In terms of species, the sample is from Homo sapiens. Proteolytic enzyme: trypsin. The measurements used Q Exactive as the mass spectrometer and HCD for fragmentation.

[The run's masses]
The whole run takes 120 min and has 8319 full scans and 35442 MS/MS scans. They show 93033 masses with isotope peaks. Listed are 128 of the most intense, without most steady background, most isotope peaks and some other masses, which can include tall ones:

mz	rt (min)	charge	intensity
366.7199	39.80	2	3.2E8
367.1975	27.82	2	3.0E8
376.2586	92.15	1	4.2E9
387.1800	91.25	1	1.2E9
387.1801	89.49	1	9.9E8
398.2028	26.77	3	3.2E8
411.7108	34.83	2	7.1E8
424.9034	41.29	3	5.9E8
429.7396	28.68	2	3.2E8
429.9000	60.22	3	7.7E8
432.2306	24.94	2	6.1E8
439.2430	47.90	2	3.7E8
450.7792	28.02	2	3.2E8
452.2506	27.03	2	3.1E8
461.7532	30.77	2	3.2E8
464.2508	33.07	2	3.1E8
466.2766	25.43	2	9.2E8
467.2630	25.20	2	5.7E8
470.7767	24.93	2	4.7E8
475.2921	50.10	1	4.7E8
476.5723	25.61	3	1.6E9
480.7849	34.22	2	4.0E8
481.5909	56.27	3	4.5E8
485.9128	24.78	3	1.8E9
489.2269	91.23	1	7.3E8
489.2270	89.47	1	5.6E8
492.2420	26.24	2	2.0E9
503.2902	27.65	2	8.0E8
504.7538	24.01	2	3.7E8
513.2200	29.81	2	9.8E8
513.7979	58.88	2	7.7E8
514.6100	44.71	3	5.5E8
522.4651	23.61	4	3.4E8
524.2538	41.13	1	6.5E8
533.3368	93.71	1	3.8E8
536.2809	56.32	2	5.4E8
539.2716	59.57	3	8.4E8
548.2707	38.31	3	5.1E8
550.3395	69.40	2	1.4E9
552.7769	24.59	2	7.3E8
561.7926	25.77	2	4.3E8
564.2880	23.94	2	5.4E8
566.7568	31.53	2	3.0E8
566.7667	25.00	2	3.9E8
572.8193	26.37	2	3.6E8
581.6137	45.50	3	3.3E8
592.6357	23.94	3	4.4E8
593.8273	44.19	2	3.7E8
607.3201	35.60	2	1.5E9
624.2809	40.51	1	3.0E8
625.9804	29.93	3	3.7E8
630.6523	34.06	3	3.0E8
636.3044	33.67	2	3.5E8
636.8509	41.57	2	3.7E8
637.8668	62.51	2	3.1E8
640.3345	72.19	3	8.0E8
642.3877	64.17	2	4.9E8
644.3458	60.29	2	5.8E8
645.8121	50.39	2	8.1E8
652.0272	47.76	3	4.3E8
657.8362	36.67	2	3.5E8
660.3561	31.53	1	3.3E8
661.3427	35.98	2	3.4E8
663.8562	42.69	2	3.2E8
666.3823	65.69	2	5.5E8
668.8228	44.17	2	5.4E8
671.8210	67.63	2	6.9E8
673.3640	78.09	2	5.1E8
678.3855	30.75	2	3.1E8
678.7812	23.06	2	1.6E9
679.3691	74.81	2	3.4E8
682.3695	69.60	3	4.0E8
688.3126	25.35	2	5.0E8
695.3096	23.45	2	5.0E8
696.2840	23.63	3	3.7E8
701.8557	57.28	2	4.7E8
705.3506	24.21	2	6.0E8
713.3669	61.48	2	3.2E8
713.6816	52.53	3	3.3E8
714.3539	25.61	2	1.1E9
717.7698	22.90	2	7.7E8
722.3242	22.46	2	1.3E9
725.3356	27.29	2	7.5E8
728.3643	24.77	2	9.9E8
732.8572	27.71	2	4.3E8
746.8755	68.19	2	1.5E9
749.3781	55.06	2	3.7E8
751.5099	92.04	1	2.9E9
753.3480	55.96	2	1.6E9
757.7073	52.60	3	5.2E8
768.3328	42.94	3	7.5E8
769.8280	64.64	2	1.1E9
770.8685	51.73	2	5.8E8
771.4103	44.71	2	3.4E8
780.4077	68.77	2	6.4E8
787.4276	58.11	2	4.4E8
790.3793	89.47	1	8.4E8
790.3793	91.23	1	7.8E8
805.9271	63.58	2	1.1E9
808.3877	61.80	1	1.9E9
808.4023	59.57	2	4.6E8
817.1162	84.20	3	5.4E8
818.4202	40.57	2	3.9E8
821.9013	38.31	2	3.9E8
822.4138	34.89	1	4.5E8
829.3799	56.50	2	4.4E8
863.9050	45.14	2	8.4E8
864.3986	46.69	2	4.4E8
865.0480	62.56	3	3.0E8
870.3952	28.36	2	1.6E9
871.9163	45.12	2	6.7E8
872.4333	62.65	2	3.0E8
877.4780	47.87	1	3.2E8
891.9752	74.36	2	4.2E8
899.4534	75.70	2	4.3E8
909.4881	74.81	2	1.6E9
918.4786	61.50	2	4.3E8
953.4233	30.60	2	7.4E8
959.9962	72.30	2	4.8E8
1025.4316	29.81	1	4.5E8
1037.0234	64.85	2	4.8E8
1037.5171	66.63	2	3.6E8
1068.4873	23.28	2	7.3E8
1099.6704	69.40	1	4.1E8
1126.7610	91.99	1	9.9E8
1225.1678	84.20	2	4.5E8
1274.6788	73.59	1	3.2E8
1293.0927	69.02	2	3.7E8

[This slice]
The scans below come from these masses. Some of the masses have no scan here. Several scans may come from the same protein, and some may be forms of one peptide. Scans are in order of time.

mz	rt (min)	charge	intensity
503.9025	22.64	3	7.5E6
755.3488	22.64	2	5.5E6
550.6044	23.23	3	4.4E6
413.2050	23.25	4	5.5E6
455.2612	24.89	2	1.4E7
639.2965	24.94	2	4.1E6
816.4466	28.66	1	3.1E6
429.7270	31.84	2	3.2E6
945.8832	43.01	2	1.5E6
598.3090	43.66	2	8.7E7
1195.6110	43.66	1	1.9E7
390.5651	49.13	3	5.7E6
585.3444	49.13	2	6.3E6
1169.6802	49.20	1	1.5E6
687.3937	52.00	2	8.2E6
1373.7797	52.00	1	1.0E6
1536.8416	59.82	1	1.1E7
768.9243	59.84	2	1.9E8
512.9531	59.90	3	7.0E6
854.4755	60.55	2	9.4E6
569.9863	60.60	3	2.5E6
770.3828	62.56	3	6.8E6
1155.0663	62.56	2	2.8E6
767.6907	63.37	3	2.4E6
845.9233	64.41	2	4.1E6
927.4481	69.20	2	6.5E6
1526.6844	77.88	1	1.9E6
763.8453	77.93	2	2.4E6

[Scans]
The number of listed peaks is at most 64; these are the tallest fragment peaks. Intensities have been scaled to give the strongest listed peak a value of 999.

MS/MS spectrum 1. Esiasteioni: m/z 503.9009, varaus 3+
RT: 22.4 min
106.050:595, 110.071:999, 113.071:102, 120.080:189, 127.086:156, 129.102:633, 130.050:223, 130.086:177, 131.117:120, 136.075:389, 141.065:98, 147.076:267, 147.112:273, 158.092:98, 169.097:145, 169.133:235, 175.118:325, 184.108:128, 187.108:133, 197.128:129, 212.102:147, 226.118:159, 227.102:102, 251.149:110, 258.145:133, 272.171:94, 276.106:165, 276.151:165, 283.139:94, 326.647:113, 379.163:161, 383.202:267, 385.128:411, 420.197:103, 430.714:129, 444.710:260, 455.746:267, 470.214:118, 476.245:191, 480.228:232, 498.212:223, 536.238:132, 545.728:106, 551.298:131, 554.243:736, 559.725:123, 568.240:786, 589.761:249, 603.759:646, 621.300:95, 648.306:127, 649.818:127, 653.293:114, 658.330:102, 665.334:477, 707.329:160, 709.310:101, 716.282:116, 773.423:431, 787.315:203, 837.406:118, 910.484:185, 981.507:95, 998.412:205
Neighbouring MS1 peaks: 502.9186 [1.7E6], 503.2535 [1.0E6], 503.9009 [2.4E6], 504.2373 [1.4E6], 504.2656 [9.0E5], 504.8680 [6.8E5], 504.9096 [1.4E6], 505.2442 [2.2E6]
Proposed sequence: SC[+57.0215]HLAM[+15.9949]APNHAVVS
Certainty: 0.99
Fragment ions: 106.050: y1; 110.071: imm. H; 187.108: y2-H2O; 283.139: internal-APN; 385.128: b3; 420.197: internal-APNH; 470.214: a4; 498.212: b4; 559.725: b10-NH3²⁺; 568.240: b10²⁺; 603.759: b11²⁺; 653.293: b12²⁺; 716.282: b6; 787.315: b7; 998.412: b9

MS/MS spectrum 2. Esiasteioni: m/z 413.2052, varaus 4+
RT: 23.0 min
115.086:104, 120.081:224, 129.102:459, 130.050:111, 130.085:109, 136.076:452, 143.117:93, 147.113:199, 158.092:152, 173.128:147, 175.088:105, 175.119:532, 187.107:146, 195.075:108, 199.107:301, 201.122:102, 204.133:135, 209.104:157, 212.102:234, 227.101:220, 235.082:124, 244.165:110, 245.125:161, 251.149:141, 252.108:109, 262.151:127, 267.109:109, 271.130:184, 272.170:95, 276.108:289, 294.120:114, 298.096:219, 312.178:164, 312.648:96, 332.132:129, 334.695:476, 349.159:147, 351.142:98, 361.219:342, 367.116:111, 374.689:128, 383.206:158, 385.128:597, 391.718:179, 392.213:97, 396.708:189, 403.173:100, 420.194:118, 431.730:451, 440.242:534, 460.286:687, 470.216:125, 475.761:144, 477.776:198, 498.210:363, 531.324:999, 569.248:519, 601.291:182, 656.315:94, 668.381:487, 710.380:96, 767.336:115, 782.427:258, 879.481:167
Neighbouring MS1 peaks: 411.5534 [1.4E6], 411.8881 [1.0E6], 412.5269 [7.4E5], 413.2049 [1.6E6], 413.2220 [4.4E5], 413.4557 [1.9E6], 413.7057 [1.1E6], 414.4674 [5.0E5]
Proposed sequence: SC[+57.0215]HLAMAPNHAVVSR
Certainty: 0.99
Fragment ions: 158.092: y1-NH3; 175.119: y1; 187.107: internal-VS; 209.104: internal-HA; 212.102: internal-PN; 245.125: y2-NH3; 251.149: internal-HL; 252.108: internal-NH; 262.151: y2; 298.096: internal-C[+57.0215]H; 334.695: y6²⁺; 349.159: internal-PNH; 361.219: y3; 367.116: b3-H2O; 383.206: y7-NH3²⁺; 385.128: b3; 391.718: y7²⁺; 431.730: y8-NH3²⁺; 440.242: y8²⁺; 460.286: y4; 470.216: a4; 475.761: y9²⁺; 498.210: b4; 531.324: y5; 569.248: b5; 668.381: y6; 782.427: y7; 879.481: y8

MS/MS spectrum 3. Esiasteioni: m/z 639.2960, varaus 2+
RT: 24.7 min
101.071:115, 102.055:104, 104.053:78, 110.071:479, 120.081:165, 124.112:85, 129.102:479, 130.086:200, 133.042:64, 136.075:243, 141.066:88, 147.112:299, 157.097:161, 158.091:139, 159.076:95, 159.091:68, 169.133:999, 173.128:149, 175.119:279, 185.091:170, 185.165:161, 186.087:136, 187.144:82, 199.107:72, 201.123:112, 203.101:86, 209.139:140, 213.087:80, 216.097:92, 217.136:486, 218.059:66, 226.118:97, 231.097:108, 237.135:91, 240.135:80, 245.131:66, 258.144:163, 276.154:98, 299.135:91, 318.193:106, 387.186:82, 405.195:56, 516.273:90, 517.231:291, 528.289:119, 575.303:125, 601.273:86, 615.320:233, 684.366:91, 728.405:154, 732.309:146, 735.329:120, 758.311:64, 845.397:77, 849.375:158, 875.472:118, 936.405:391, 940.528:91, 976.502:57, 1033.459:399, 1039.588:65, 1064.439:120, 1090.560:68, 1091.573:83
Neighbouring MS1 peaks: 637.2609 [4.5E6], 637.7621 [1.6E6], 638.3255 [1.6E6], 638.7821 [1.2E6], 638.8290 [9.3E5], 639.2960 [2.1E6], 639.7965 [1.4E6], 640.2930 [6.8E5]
Proposed sequence: LMPSNC[+57.0215]GLEEK
Certainty: 0.99
Fragment ions: 102.055: imm. E; 104.053: imm. M; 129.102: y1-H2O; 130.086: y1-NH3; 133.042: imm. C(cam); 147.112: y1; 217.136: a2; 245.131: b2; 258.144: y2-H2O; 276.154: y2; 299.135: internal-PSN; 387.186: y3-H2O; 405.195: y3; 517.231: y9²⁺; 575.303: y5; 735.329: y6; 849.375: y7; 936.405: y8; 1033.459: y9

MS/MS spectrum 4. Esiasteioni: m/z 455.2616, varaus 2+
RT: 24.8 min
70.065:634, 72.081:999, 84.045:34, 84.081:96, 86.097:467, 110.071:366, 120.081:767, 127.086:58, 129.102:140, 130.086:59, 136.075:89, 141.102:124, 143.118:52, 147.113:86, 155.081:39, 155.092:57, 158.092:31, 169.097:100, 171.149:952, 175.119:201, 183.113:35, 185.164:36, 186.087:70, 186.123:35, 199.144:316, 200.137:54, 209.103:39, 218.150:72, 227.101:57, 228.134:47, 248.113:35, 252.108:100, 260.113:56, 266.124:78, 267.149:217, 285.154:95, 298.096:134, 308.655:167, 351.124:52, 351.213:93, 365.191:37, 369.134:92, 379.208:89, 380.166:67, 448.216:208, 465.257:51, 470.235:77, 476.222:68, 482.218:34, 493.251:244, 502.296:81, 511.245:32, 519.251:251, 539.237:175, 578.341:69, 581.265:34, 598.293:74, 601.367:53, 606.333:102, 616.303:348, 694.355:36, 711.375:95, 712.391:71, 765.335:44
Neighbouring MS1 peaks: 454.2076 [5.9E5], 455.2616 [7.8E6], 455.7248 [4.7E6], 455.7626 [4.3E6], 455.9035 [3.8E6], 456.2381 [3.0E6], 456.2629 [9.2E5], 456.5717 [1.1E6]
Proposed sequence: VVLGAHNLS
Certainty: 0.30
Fragment ions: 72.081: imm. V; 86.097: imm. L/I; 110.071: imm. H; 171.149: a2; 199.144: b2; 266.124: internal-GAH; 365.191: internal-HNL; 379.208: internal-LGAH; 380.166: internal-GAHN; 470.235: y4; 581.265: y6-NH3; 598.293: y6; 694.355: y7-NH3; 711.375: y7

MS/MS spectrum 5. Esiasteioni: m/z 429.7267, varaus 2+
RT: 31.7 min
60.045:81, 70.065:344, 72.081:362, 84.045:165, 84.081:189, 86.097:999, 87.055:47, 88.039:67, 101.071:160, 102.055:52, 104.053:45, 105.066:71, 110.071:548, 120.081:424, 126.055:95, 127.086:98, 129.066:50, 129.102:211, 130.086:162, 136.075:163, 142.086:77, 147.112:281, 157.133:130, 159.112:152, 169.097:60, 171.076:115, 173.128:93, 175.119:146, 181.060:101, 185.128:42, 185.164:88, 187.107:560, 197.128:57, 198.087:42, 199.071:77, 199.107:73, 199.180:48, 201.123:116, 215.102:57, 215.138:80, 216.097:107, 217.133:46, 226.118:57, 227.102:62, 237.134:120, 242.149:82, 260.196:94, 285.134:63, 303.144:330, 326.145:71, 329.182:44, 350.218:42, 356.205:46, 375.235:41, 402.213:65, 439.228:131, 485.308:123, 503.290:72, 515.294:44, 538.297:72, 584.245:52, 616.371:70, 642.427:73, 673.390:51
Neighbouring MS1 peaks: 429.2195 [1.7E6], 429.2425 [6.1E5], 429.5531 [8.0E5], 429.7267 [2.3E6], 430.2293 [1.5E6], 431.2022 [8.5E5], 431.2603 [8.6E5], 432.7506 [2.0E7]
Proposed sequence: SQQRDPK
Certainty: 0.35
Fragment ions: 60.045: a1; 70.065: imm. P; 84.045: imm. Q-NH3; 84.081: imm. K-NH3; 88.039: imm. D; 101.071: imm. Q; 129.102: y1-H2O; 130.086: y1-NH3; 147.112: y1; 198.087: b2-H2O; 199.071: b2-NH3; 216.097: b2; 326.145: b3-H2O; 515.294: y4

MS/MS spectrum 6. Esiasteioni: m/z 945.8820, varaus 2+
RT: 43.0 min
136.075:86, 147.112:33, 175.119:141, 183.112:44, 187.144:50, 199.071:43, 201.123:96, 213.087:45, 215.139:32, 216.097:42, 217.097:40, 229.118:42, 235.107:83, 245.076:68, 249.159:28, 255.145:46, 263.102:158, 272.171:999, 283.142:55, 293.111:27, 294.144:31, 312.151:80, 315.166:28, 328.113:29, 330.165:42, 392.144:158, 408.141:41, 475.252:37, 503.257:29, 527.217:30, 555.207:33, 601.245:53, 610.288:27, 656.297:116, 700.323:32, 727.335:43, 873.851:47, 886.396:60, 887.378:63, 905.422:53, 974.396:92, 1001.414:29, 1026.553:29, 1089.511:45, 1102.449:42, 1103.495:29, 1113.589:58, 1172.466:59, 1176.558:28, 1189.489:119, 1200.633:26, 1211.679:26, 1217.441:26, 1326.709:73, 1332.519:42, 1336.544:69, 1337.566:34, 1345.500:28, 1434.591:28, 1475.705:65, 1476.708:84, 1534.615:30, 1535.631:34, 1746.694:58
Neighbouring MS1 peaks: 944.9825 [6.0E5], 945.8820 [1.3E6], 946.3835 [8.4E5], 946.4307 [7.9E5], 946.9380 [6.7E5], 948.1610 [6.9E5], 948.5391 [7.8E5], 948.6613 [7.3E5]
Proposed sequence: FDEYFSQSC[+57.0215]APGS[+27.9949]DPR
Certainty: 0.85
Fragment ions: 136.075: imm. Y; 175.119: y1; 213.087: internal-DP; 216.097: internal-SQ; 235.107: a2; 245.076: internal-DE; 255.145: y2-NH3; 263.102: b2; 272.171: y2; 293.111: internal-EY; 328.113: internal-S[+27.9949]DP; 392.144: b3; 408.141: internal-DEY; 555.207: b4; 656.297: y6; 727.335: y7; 974.396: y9; 1102.449: y10; 1172.466: y11-NH3; 1189.489: y11; 1332.519: b11; 1336.544: y12

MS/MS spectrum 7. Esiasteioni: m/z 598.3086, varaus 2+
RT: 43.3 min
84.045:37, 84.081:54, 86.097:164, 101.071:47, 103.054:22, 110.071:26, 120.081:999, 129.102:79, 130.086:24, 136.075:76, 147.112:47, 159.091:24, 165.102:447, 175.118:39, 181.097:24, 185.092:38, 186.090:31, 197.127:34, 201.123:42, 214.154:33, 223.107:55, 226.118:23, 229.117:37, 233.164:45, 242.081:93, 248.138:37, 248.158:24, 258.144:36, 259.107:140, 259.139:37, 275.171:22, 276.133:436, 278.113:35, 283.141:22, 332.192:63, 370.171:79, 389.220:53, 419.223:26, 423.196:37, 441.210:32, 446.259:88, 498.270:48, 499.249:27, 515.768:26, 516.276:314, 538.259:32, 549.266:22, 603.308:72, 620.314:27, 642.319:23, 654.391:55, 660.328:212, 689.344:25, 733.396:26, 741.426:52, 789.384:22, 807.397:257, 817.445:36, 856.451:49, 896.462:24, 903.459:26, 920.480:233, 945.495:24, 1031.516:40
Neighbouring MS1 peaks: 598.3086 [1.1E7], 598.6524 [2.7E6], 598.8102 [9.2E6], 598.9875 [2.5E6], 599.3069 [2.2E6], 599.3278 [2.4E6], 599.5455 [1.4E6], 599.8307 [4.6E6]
Proposed sequence: FQLFGSPSGQK
Certainty: 0.99
Fragment ions: 84.045: imm. Q-NH3; 84.081: imm. K-NH3; 86.097: imm. L/I; 101.071: imm. Q; 120.081: imm. F; 129.102: y1-H2O; 130.086: y1-NH3; 147.112: y1; 185.092: internal-SP; 248.138: a2; 258.144: y2-NH3; 259.107: b2-NH3; 275.171: y2; 276.133: b2; 332.192: y3; 370.171: internal-PSGQ; 389.220: b3; 419.223: y4; 498.270: y5-H2O; 499.249: y5-NH3; 515.768: y10-H2O²⁺; 516.276: y5; 603.308: y6; 642.319: y7-H2O; 660.328: y7; 789.384: y8-H2O; 807.397: y8; 903.459: y9-NH3; 920.480: y9; 1031.516: y10-NH3

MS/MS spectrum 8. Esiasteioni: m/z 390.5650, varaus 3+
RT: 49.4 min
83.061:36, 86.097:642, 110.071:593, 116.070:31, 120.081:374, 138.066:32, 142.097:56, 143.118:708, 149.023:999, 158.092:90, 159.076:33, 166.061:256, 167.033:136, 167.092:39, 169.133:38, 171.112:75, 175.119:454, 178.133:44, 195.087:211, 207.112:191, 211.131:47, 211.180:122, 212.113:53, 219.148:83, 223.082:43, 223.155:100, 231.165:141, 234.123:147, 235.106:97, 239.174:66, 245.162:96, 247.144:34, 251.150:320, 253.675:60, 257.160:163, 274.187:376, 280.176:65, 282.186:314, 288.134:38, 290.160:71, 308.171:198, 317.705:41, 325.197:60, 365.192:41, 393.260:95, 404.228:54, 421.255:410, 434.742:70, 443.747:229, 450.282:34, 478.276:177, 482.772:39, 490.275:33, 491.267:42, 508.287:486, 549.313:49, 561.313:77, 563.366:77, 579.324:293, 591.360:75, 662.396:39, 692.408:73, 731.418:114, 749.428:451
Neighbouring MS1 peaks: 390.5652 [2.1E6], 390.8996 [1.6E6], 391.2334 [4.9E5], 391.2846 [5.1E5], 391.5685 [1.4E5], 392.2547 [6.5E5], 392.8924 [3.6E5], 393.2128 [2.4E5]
Proposed sequence: GLIHGIASFVR
Certainty: 0.99
Fragment ions: 86.097: imm. L/I; 110.071: imm. H; 120.081: imm. F; 143.118: a2; 158.092: y1-NH3; 159.076: internal-AS; 167.092: internal-HG-CO; 171.112: b2; 175.119: y1; 195.087: internal-HG; 207.112: internal-SF-CO; 211.131: b4²⁺; 219.148: internal-FV-CO; 223.155: internal-IH-CO; 235.106: internal-SF; 247.144: internal-FV; 251.150: internal-IH; 257.160: y2-NH3; 274.187: y2; 308.171: internal-IHG; 393.260: a4; 404.228: y3-NH3; 421.255: b4; 434.742: y8-H2O²⁺; 443.747: y8²⁺; 450.282: a5; 478.276: b5; 490.275: y4-H2O; 508.287: y4; 561.313: y5-H2O; 563.366: a6; 579.324: y5; 591.360: b6; 662.396: b7; 692.408: y6; 731.418: b8-H2O; 749.428: b8

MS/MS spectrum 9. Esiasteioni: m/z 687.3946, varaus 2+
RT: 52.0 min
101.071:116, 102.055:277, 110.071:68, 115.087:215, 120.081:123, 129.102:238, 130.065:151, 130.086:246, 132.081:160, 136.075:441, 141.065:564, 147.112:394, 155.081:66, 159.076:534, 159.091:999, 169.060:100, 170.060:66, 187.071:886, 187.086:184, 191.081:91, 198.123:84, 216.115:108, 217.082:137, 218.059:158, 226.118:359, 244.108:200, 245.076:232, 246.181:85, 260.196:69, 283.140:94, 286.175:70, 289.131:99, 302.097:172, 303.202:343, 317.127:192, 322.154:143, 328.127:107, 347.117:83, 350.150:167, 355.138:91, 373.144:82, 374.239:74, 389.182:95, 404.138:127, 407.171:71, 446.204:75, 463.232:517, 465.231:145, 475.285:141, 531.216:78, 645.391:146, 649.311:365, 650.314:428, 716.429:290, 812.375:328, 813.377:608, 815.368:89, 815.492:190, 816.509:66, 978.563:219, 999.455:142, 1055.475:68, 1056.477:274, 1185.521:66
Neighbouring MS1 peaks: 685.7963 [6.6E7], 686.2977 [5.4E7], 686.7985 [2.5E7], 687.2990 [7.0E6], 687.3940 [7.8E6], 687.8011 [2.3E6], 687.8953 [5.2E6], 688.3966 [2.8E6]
Proposed sequence: LGPQYVAGITNLK
Certainty: 0.99
Fragment ions: 101.071: imm. Q; 129.102: y1-H2O; 130.086: y1-NH3; 136.075: imm. Y; 147.112: y1; 260.196: y2; 374.239: y3; 475.285: y4; 645.391: y6; 716.429: y7; 815.492: y8; 978.563: y9

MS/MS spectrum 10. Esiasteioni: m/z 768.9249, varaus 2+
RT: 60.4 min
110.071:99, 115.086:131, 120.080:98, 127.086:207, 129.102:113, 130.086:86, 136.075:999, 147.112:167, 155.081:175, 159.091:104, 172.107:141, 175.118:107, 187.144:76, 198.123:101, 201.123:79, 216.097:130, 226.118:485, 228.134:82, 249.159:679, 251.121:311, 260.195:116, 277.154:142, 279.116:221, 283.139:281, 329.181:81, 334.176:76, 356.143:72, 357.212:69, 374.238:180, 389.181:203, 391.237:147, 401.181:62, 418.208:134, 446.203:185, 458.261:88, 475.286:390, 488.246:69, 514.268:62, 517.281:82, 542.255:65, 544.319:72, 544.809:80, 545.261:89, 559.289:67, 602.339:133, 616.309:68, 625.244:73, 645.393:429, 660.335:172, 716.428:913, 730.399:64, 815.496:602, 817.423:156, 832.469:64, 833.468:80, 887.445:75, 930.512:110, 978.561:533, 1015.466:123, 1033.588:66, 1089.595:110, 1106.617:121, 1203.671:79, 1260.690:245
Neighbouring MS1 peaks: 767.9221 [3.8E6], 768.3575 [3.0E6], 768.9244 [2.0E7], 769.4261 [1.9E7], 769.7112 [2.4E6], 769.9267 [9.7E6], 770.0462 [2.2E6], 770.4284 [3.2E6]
Compared with scan 9, this peptide measures about 163.06 Da heavier. Shared peaks include that scan's y1, y2, y3, y4, y6, y7, y8 and y9.
Proposed sequence: YLGPQYVAGITNLK
Certainty: 0.99
Fragment ions: 127.086: internal-GP-CO; 129.102: y1-H2O; 130.086: y1-NH3; 136.075: imm. Y; 147.112: y1; 155.081: internal-GP; 198.123: internal-PQ-CO; 216.097: internal-TN; 226.118: internal-PQ; 228.134: internal-NL; 249.159: a2; 260.195: y2; 277.154: b2; 283.139: internal-GPQ; 329.181: internal-ITN; 334.176: b3; 357.212: y3-NH3; 374.238: y3; 389.181: internal-PQY; 446.203: internal-GPQY; 458.261: y4-NH3; 475.286: y4; 488.246: internal-PQYV; 542.255: b5-NH3; 544.809: y10-H2O²⁺; 559.289: b5; 602.339: y11²⁺; 616.309: internal-PQYVAG; 645.393: y6; 716.428: y7; 815.496: y8; 978.561: y9; 1089.595: y10-NH3; 1106.617: y10; 1203.671: y11; 1260.690: y12

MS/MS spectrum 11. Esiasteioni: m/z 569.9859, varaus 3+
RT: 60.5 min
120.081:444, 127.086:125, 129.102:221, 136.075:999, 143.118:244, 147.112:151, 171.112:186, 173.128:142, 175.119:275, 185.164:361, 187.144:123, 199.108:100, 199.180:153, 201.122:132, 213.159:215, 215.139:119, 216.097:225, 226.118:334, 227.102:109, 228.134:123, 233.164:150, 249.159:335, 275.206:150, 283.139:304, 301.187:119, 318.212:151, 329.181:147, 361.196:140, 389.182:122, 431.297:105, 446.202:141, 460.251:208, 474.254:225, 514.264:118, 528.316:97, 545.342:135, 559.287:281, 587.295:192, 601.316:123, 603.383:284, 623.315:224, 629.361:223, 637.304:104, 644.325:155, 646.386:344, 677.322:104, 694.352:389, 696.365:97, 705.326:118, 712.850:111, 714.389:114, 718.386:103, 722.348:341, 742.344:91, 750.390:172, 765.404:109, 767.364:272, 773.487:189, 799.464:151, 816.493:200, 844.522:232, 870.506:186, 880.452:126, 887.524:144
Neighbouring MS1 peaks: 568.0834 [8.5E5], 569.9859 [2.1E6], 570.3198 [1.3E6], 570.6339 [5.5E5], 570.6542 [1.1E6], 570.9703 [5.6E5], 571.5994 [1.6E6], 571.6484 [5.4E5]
Relative to scan 10, the neutral mass is about 171.10 Da heavier. Recurring here: that scan's b5 and y1. Moved by the same mass: scan 10's y2 to 431.297 (y3 here), y3 to 545.342 (y4 here), y4 to 646.386 (y5 here), y6 to 816.493 (y7 here), y7 to 887.524 (y8 here).
Proposed sequence: YLGPQYVAGITNLK[+43.0058]K
Certainty: 0.90
Fragment ions: 129.102: y1-H2O; 136.075: imm. Y; 147.112: y1; 228.134: internal-VAG; 249.159: a2; 283.139: internal-GPQ; 301.187: y2-NH3; 318.212: y2; 329.181: internal-ITN; 389.182: internal-PQY; 431.297: y3; 446.202: internal-GPQY; 528.316: y4-NH3; 545.342: y4; 559.287: b5; 629.361: y5-NH3; 646.386: y5; 694.352: a6; 705.326: b6-NH3; 722.348: b6; 799.464: y7-NH3; 816.493: y7; 870.506: y8-NH3; 887.524: y8

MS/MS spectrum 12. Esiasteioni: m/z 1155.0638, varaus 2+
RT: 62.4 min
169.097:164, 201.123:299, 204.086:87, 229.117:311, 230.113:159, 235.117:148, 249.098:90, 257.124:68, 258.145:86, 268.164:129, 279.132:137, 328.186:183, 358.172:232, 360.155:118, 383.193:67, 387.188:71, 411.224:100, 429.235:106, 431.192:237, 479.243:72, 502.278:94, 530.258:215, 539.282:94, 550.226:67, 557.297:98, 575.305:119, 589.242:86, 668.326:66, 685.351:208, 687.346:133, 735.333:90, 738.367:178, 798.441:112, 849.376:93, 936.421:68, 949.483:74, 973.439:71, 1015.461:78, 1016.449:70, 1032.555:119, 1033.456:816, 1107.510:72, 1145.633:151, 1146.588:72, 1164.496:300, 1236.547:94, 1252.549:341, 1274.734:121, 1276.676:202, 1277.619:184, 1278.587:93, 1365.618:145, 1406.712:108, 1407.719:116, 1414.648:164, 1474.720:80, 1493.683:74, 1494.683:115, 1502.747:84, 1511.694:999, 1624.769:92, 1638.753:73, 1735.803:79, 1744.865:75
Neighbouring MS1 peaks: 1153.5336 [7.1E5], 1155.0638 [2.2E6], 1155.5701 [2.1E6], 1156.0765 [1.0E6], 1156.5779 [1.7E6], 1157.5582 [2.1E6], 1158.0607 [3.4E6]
Relative to scan 3, the neutral mass is about 1031.54 Da heavier. Shared peaks include scan 3's y5, y6, y7, y8 and y9. Moved by the same mass: scan 3's b2 to 1276.676 (b11 here).
Proposed sequence: DLVTQQLPHLMPSNC[+57.0215]GLEEK
Certainty: 0.99
Fragment ions: 201.123: a2; 229.117: b2; 230.113: internal-TQ; 235.117: internal-PH; 257.124: internal-QQ; 258.145: y2-H2O; 328.186: b3; 358.172: internal-TQQ; 387.188: y3-H2O; 411.224: b4-H2O; 429.235: b4; 479.243: internal-PHLM; 539.282: b5-H2O; 557.297: b5; 575.305: y5; 668.326: b6-NH3; 685.351: b6; 735.333: y6; 798.441: b7; 849.376: y7; 936.421: y8; 1015.461: y9-H2O; 1016.449: y9-NH3; 1032.555: b9; 1033.456: y9; 1145.633: b10; 1164.496: y10; 1276.676: b11; 1414.648: y12; 1493.683: y13-H2O; 1494.683: y13-NH3; 1511.694: y13; 1624.769: y14; 1735.803: y15-NH3

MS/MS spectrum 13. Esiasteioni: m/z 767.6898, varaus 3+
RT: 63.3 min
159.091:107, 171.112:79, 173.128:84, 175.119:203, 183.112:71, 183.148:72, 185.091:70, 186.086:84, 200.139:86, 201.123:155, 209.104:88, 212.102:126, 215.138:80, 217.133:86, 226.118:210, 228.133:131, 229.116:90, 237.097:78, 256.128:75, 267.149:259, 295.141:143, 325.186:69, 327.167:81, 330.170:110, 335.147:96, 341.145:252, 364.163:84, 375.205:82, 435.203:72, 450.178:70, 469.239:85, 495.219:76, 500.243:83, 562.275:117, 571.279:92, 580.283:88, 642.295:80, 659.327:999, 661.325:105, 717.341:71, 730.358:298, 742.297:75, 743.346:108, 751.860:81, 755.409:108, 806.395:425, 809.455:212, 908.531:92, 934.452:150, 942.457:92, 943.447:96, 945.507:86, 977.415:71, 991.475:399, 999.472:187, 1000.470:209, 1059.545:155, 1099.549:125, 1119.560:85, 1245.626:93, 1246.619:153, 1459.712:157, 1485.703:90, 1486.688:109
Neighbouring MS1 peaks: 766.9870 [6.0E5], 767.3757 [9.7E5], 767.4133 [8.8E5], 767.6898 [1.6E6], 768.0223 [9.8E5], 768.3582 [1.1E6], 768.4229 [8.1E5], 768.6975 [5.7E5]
Proposed sequence: none found

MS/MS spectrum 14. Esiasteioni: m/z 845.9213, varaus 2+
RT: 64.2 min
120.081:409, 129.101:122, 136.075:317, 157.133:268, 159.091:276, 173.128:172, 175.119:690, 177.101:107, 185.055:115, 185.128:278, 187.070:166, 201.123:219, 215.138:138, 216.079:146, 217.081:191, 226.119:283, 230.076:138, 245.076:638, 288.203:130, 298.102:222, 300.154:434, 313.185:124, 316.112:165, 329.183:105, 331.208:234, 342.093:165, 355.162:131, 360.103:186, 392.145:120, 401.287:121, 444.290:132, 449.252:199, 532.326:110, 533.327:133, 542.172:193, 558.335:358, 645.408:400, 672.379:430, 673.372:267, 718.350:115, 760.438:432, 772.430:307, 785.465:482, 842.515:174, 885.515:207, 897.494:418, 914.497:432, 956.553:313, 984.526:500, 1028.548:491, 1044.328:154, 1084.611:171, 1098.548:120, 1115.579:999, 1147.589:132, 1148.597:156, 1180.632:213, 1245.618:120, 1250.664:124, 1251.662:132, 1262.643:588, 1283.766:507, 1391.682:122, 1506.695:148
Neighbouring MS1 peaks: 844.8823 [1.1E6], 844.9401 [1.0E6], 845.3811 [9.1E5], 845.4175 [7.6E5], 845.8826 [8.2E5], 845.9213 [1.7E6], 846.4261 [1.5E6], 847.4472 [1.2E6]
Proposed sequence: GFGTDEQAIVDVVANR
Certainty: 0.90
Fragment ions: 120.081: imm. F; 175.119: y1; 177.101: a2; 558.335: y5; 772.430: y7; 885.515: y8; 956.553: y9; 1084.611: y10

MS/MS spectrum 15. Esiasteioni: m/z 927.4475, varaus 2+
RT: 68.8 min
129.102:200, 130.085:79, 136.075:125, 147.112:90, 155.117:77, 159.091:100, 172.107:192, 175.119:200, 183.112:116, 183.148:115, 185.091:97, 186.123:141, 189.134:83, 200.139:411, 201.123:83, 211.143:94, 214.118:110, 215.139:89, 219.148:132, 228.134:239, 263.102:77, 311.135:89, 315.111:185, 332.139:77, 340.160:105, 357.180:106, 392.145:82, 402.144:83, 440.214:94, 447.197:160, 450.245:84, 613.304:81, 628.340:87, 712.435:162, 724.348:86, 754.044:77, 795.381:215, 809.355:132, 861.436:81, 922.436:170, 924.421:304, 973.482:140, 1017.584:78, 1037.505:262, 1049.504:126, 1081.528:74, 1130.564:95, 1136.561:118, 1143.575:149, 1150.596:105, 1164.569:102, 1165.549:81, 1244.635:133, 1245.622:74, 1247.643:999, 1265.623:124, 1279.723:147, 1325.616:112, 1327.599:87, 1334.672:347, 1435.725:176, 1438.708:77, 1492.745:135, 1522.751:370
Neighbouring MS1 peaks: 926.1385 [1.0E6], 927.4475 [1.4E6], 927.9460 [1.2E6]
Proposed sequence: K[+43.0058]C[+57.0215]STSPLLEAC[+57.0215]EFLR
Certainty: 0.65
Not ruled out: [+43.0058]-KC[+57.0215]STSPLLEAC[+57.0215]EFLR [0.25]
Fragment ions (top candidate): 175.119: y1; 315.111: b2-NH3; 332.139: b2; 402.144: b3-NH3; 724.348: y5; 795.381: y6; 924.421: y7; 1037.505: y8; 1130.564: b10; 1150.596: y9; 1247.643: y10; 1334.672: y11; 1435.725: y12; 1522.751: y13

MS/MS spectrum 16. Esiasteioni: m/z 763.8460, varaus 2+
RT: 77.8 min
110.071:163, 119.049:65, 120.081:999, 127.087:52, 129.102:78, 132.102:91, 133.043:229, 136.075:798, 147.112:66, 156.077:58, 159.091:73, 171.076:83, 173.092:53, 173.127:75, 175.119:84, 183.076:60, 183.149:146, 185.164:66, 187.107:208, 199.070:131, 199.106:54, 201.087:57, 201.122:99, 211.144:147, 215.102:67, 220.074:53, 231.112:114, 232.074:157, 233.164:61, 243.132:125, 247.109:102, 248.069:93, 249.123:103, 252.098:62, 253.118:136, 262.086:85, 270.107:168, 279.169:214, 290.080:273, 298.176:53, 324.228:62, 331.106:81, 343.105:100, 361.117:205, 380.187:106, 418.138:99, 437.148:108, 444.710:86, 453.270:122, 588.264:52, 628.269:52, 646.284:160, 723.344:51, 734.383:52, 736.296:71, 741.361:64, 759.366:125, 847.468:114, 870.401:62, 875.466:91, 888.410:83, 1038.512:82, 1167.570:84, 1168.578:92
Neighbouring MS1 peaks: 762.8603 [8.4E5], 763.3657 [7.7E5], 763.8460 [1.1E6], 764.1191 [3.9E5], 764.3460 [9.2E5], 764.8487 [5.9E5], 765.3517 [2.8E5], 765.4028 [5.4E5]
Proposed sequence: C[+57.0215]STSPLLEAC[+57.0215]EFL
Certainty: 0.99
Fragment ions: 120.081: imm. F; 132.102: y1; 133.043: a1; 220.074: a2; 248.069: b2; 279.169: y2; 298.176: internal-SPL; 324.228: internal-PLL; 331.106: b3-H2O; 343.105: internal-EAC[+57.0215]-H2O; 361.117: internal-EAC[+57.0215]; 418.138: b4-H2O; 437.148: internal-C[+57.0215]EF; 453.270: internal-PLLE; 628.269: b6-H2O; 646.284: b6; 741.361: b7-H2O; 759.366: b7; 870.401: b8-H2O; 888.410: b8

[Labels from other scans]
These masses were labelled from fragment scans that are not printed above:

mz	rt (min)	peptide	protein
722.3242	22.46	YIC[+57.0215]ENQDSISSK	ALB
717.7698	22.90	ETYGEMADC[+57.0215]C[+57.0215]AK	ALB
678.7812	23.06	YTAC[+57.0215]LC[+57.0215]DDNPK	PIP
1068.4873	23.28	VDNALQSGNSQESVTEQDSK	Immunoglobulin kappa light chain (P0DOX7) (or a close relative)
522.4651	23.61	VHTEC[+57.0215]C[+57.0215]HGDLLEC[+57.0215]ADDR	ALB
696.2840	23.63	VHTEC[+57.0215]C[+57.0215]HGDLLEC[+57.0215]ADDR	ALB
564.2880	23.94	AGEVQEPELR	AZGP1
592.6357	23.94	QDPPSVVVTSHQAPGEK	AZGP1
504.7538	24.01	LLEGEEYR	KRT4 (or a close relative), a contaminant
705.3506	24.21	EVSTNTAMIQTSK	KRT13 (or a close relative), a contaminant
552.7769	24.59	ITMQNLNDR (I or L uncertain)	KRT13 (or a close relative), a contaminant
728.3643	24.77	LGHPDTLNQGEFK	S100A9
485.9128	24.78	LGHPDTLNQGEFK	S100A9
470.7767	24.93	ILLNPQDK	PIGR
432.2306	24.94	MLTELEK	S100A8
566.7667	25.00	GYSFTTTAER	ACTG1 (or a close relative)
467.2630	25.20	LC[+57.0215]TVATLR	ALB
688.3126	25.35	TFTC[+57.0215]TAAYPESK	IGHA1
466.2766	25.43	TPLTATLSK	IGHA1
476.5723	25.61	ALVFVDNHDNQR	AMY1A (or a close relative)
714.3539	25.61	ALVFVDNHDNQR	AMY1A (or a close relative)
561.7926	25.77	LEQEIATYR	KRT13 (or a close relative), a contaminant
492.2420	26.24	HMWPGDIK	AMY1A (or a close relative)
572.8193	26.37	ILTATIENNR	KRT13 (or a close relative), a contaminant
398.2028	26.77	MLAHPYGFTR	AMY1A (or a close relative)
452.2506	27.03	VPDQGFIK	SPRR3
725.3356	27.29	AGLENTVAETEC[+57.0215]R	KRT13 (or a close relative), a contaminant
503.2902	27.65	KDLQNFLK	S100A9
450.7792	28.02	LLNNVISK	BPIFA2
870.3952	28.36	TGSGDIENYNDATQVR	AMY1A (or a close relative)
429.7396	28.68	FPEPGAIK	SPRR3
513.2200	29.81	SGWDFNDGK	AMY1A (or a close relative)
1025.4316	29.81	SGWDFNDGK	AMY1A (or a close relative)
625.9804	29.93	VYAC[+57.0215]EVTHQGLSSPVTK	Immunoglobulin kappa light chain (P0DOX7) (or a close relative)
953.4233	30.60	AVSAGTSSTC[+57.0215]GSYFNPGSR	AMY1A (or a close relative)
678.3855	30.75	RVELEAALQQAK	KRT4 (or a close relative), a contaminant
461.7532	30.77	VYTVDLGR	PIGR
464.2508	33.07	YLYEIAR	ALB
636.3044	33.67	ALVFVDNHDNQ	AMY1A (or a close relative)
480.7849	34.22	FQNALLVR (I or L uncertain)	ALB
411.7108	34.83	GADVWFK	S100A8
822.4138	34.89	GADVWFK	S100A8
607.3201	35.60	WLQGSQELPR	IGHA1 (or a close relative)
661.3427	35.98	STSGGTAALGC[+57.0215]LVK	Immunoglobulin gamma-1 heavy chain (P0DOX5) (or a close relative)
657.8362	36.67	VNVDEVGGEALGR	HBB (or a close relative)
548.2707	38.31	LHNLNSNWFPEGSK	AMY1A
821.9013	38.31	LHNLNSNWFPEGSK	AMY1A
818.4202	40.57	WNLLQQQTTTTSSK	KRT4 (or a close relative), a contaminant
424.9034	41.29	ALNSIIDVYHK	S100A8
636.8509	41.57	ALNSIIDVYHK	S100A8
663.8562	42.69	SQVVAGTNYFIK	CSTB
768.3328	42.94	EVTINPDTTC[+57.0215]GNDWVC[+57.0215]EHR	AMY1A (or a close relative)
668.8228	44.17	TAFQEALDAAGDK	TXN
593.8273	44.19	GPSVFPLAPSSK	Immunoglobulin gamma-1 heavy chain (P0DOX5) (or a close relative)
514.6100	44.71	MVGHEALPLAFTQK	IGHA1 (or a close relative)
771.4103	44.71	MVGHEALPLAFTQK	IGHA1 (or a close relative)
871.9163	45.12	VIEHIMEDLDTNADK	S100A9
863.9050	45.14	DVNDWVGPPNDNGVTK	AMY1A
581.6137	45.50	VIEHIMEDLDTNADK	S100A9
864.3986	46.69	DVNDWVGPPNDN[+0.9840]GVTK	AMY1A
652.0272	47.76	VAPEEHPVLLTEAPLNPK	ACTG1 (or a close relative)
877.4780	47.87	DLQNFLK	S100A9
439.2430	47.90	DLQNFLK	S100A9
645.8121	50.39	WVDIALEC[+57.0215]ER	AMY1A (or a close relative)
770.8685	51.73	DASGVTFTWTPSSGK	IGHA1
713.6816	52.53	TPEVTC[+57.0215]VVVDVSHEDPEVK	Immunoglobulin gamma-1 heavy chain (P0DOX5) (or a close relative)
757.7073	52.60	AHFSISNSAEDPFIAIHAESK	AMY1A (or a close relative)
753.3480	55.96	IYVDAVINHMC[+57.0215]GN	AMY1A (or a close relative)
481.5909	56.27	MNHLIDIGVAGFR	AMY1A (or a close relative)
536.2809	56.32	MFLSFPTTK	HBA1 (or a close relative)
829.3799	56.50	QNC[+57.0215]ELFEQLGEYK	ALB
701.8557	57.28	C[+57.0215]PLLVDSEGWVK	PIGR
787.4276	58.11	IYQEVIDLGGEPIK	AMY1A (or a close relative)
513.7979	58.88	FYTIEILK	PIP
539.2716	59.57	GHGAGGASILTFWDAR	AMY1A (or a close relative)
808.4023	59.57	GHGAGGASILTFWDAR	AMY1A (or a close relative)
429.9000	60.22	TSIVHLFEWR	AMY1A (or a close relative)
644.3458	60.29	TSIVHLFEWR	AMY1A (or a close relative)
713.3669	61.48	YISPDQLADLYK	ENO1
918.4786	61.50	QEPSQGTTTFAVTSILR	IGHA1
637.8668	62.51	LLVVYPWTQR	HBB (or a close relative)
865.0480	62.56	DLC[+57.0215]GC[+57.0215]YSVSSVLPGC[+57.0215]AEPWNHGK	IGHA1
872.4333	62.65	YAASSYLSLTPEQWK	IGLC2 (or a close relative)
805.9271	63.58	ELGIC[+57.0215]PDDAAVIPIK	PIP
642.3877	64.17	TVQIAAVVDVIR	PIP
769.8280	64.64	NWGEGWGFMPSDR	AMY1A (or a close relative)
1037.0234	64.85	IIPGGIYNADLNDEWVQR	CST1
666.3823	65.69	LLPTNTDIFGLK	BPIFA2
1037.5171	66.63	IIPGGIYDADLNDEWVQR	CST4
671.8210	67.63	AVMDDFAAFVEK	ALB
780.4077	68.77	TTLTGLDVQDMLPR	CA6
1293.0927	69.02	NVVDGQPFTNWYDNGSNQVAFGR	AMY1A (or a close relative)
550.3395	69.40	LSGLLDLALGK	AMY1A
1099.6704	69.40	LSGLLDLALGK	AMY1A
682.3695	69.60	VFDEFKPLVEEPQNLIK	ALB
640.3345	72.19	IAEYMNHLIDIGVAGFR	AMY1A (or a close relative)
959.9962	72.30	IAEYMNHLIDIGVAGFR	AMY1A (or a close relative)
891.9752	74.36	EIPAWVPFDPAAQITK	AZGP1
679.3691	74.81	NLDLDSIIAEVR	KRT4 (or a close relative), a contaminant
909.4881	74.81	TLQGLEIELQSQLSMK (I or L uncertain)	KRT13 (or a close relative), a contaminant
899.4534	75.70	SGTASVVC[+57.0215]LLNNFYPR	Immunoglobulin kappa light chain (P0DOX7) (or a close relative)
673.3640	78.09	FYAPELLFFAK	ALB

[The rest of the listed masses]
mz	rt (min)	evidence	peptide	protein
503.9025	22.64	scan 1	SC[+57.0215]HLAM[+15.9949]APNHAVVS	LTF
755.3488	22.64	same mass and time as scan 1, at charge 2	SC[+57.0215]HLAM[+15.9949]APNHAVVS	LTF
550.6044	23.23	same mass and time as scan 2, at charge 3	SC[+57.0215]HLAMAPNHAVVSR	LTF
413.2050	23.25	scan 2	SC[+57.0215]HLAMAPNHAVVSR	LTF
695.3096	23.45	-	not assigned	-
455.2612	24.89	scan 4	VVLGAHNLS (only a guess)	ELANE, if the peptide is right
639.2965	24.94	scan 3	LMPSNC[+57.0215]GLEEK	S100A14
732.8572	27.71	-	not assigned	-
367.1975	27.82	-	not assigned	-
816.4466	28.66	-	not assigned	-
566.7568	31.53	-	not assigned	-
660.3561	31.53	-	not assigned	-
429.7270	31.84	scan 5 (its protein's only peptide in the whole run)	SQQRDPK (only a guess)	FAM186B, if the peptide is right (rests on one peptide)
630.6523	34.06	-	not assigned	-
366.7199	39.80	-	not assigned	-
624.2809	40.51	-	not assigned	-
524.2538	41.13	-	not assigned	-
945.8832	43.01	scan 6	FDEYFSQSC[+57.0215]APGS[+27.9949]DPR	LTF
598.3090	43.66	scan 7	FQLFGSPSGQK	LTF
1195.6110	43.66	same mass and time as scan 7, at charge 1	FQLFGSPSGQK	LTF
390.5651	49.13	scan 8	GLIHGIASFVR	ELANE
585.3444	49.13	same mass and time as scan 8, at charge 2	GLIHGIASFVR	ELANE
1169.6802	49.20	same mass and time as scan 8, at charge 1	GLIHGIASFVR	ELANE
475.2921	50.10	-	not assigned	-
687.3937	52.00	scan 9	LGPQYVAGITNLK	LTF
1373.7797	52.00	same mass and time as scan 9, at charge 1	LGPQYVAGITNLK	LTF
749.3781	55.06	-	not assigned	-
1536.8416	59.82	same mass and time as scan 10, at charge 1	YLGPQYVAGITNLK	LTF
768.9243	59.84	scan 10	YLGPQYVAGITNLK	LTF
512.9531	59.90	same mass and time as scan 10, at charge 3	YLGPQYVAGITNLK	LTF
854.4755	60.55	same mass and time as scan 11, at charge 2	YLGPQYVAGITNLK[+43.0058]K	LTF
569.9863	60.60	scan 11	YLGPQYVAGITNLK[+43.0058]K	LTF
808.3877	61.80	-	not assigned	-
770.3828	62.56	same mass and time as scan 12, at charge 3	DLVTQQLPHLMPSNC[+57.0215]GLEEK	S100A14
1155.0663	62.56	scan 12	DLVTQQLPHLMPSNC[+57.0215]GLEEK	S100A14
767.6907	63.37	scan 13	not assigned	-
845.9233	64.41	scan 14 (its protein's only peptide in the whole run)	GFGTDEQAIVDVVANR	ANXA7 (rests on one peptide)
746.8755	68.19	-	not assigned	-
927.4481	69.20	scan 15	K[+43.0058]C[+57.0215]STSPLLEAC[+57.0215]EFLR (site uncertain)	LTF
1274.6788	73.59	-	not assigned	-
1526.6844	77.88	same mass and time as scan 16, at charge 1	C[+57.0215]STSPLLEAC[+57.0215]EFL	LTF
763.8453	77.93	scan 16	C[+57.0215]STSPLLEAC[+57.0215]EFL	LTF
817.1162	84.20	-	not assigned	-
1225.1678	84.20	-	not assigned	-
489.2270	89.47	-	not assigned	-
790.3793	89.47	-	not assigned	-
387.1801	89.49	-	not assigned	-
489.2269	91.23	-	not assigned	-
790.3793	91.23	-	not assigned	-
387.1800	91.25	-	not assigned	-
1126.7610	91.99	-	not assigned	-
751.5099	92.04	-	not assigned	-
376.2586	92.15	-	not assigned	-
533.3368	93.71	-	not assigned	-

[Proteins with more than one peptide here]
- Scans 1, 2, 6, 7, 9, 10, 11, 15 and 16: 9 peptides of Lactotransferrin (LTF, P02788). These scans cover residues 305-315, 504-519, 607-621 and 681-709 of its 710 residues.
- Scans 3 and 12: 2 peptides of Protein S100-A14 (S100A14, Q9HCY8). These scans cover residues 48-67 of its 104 residues.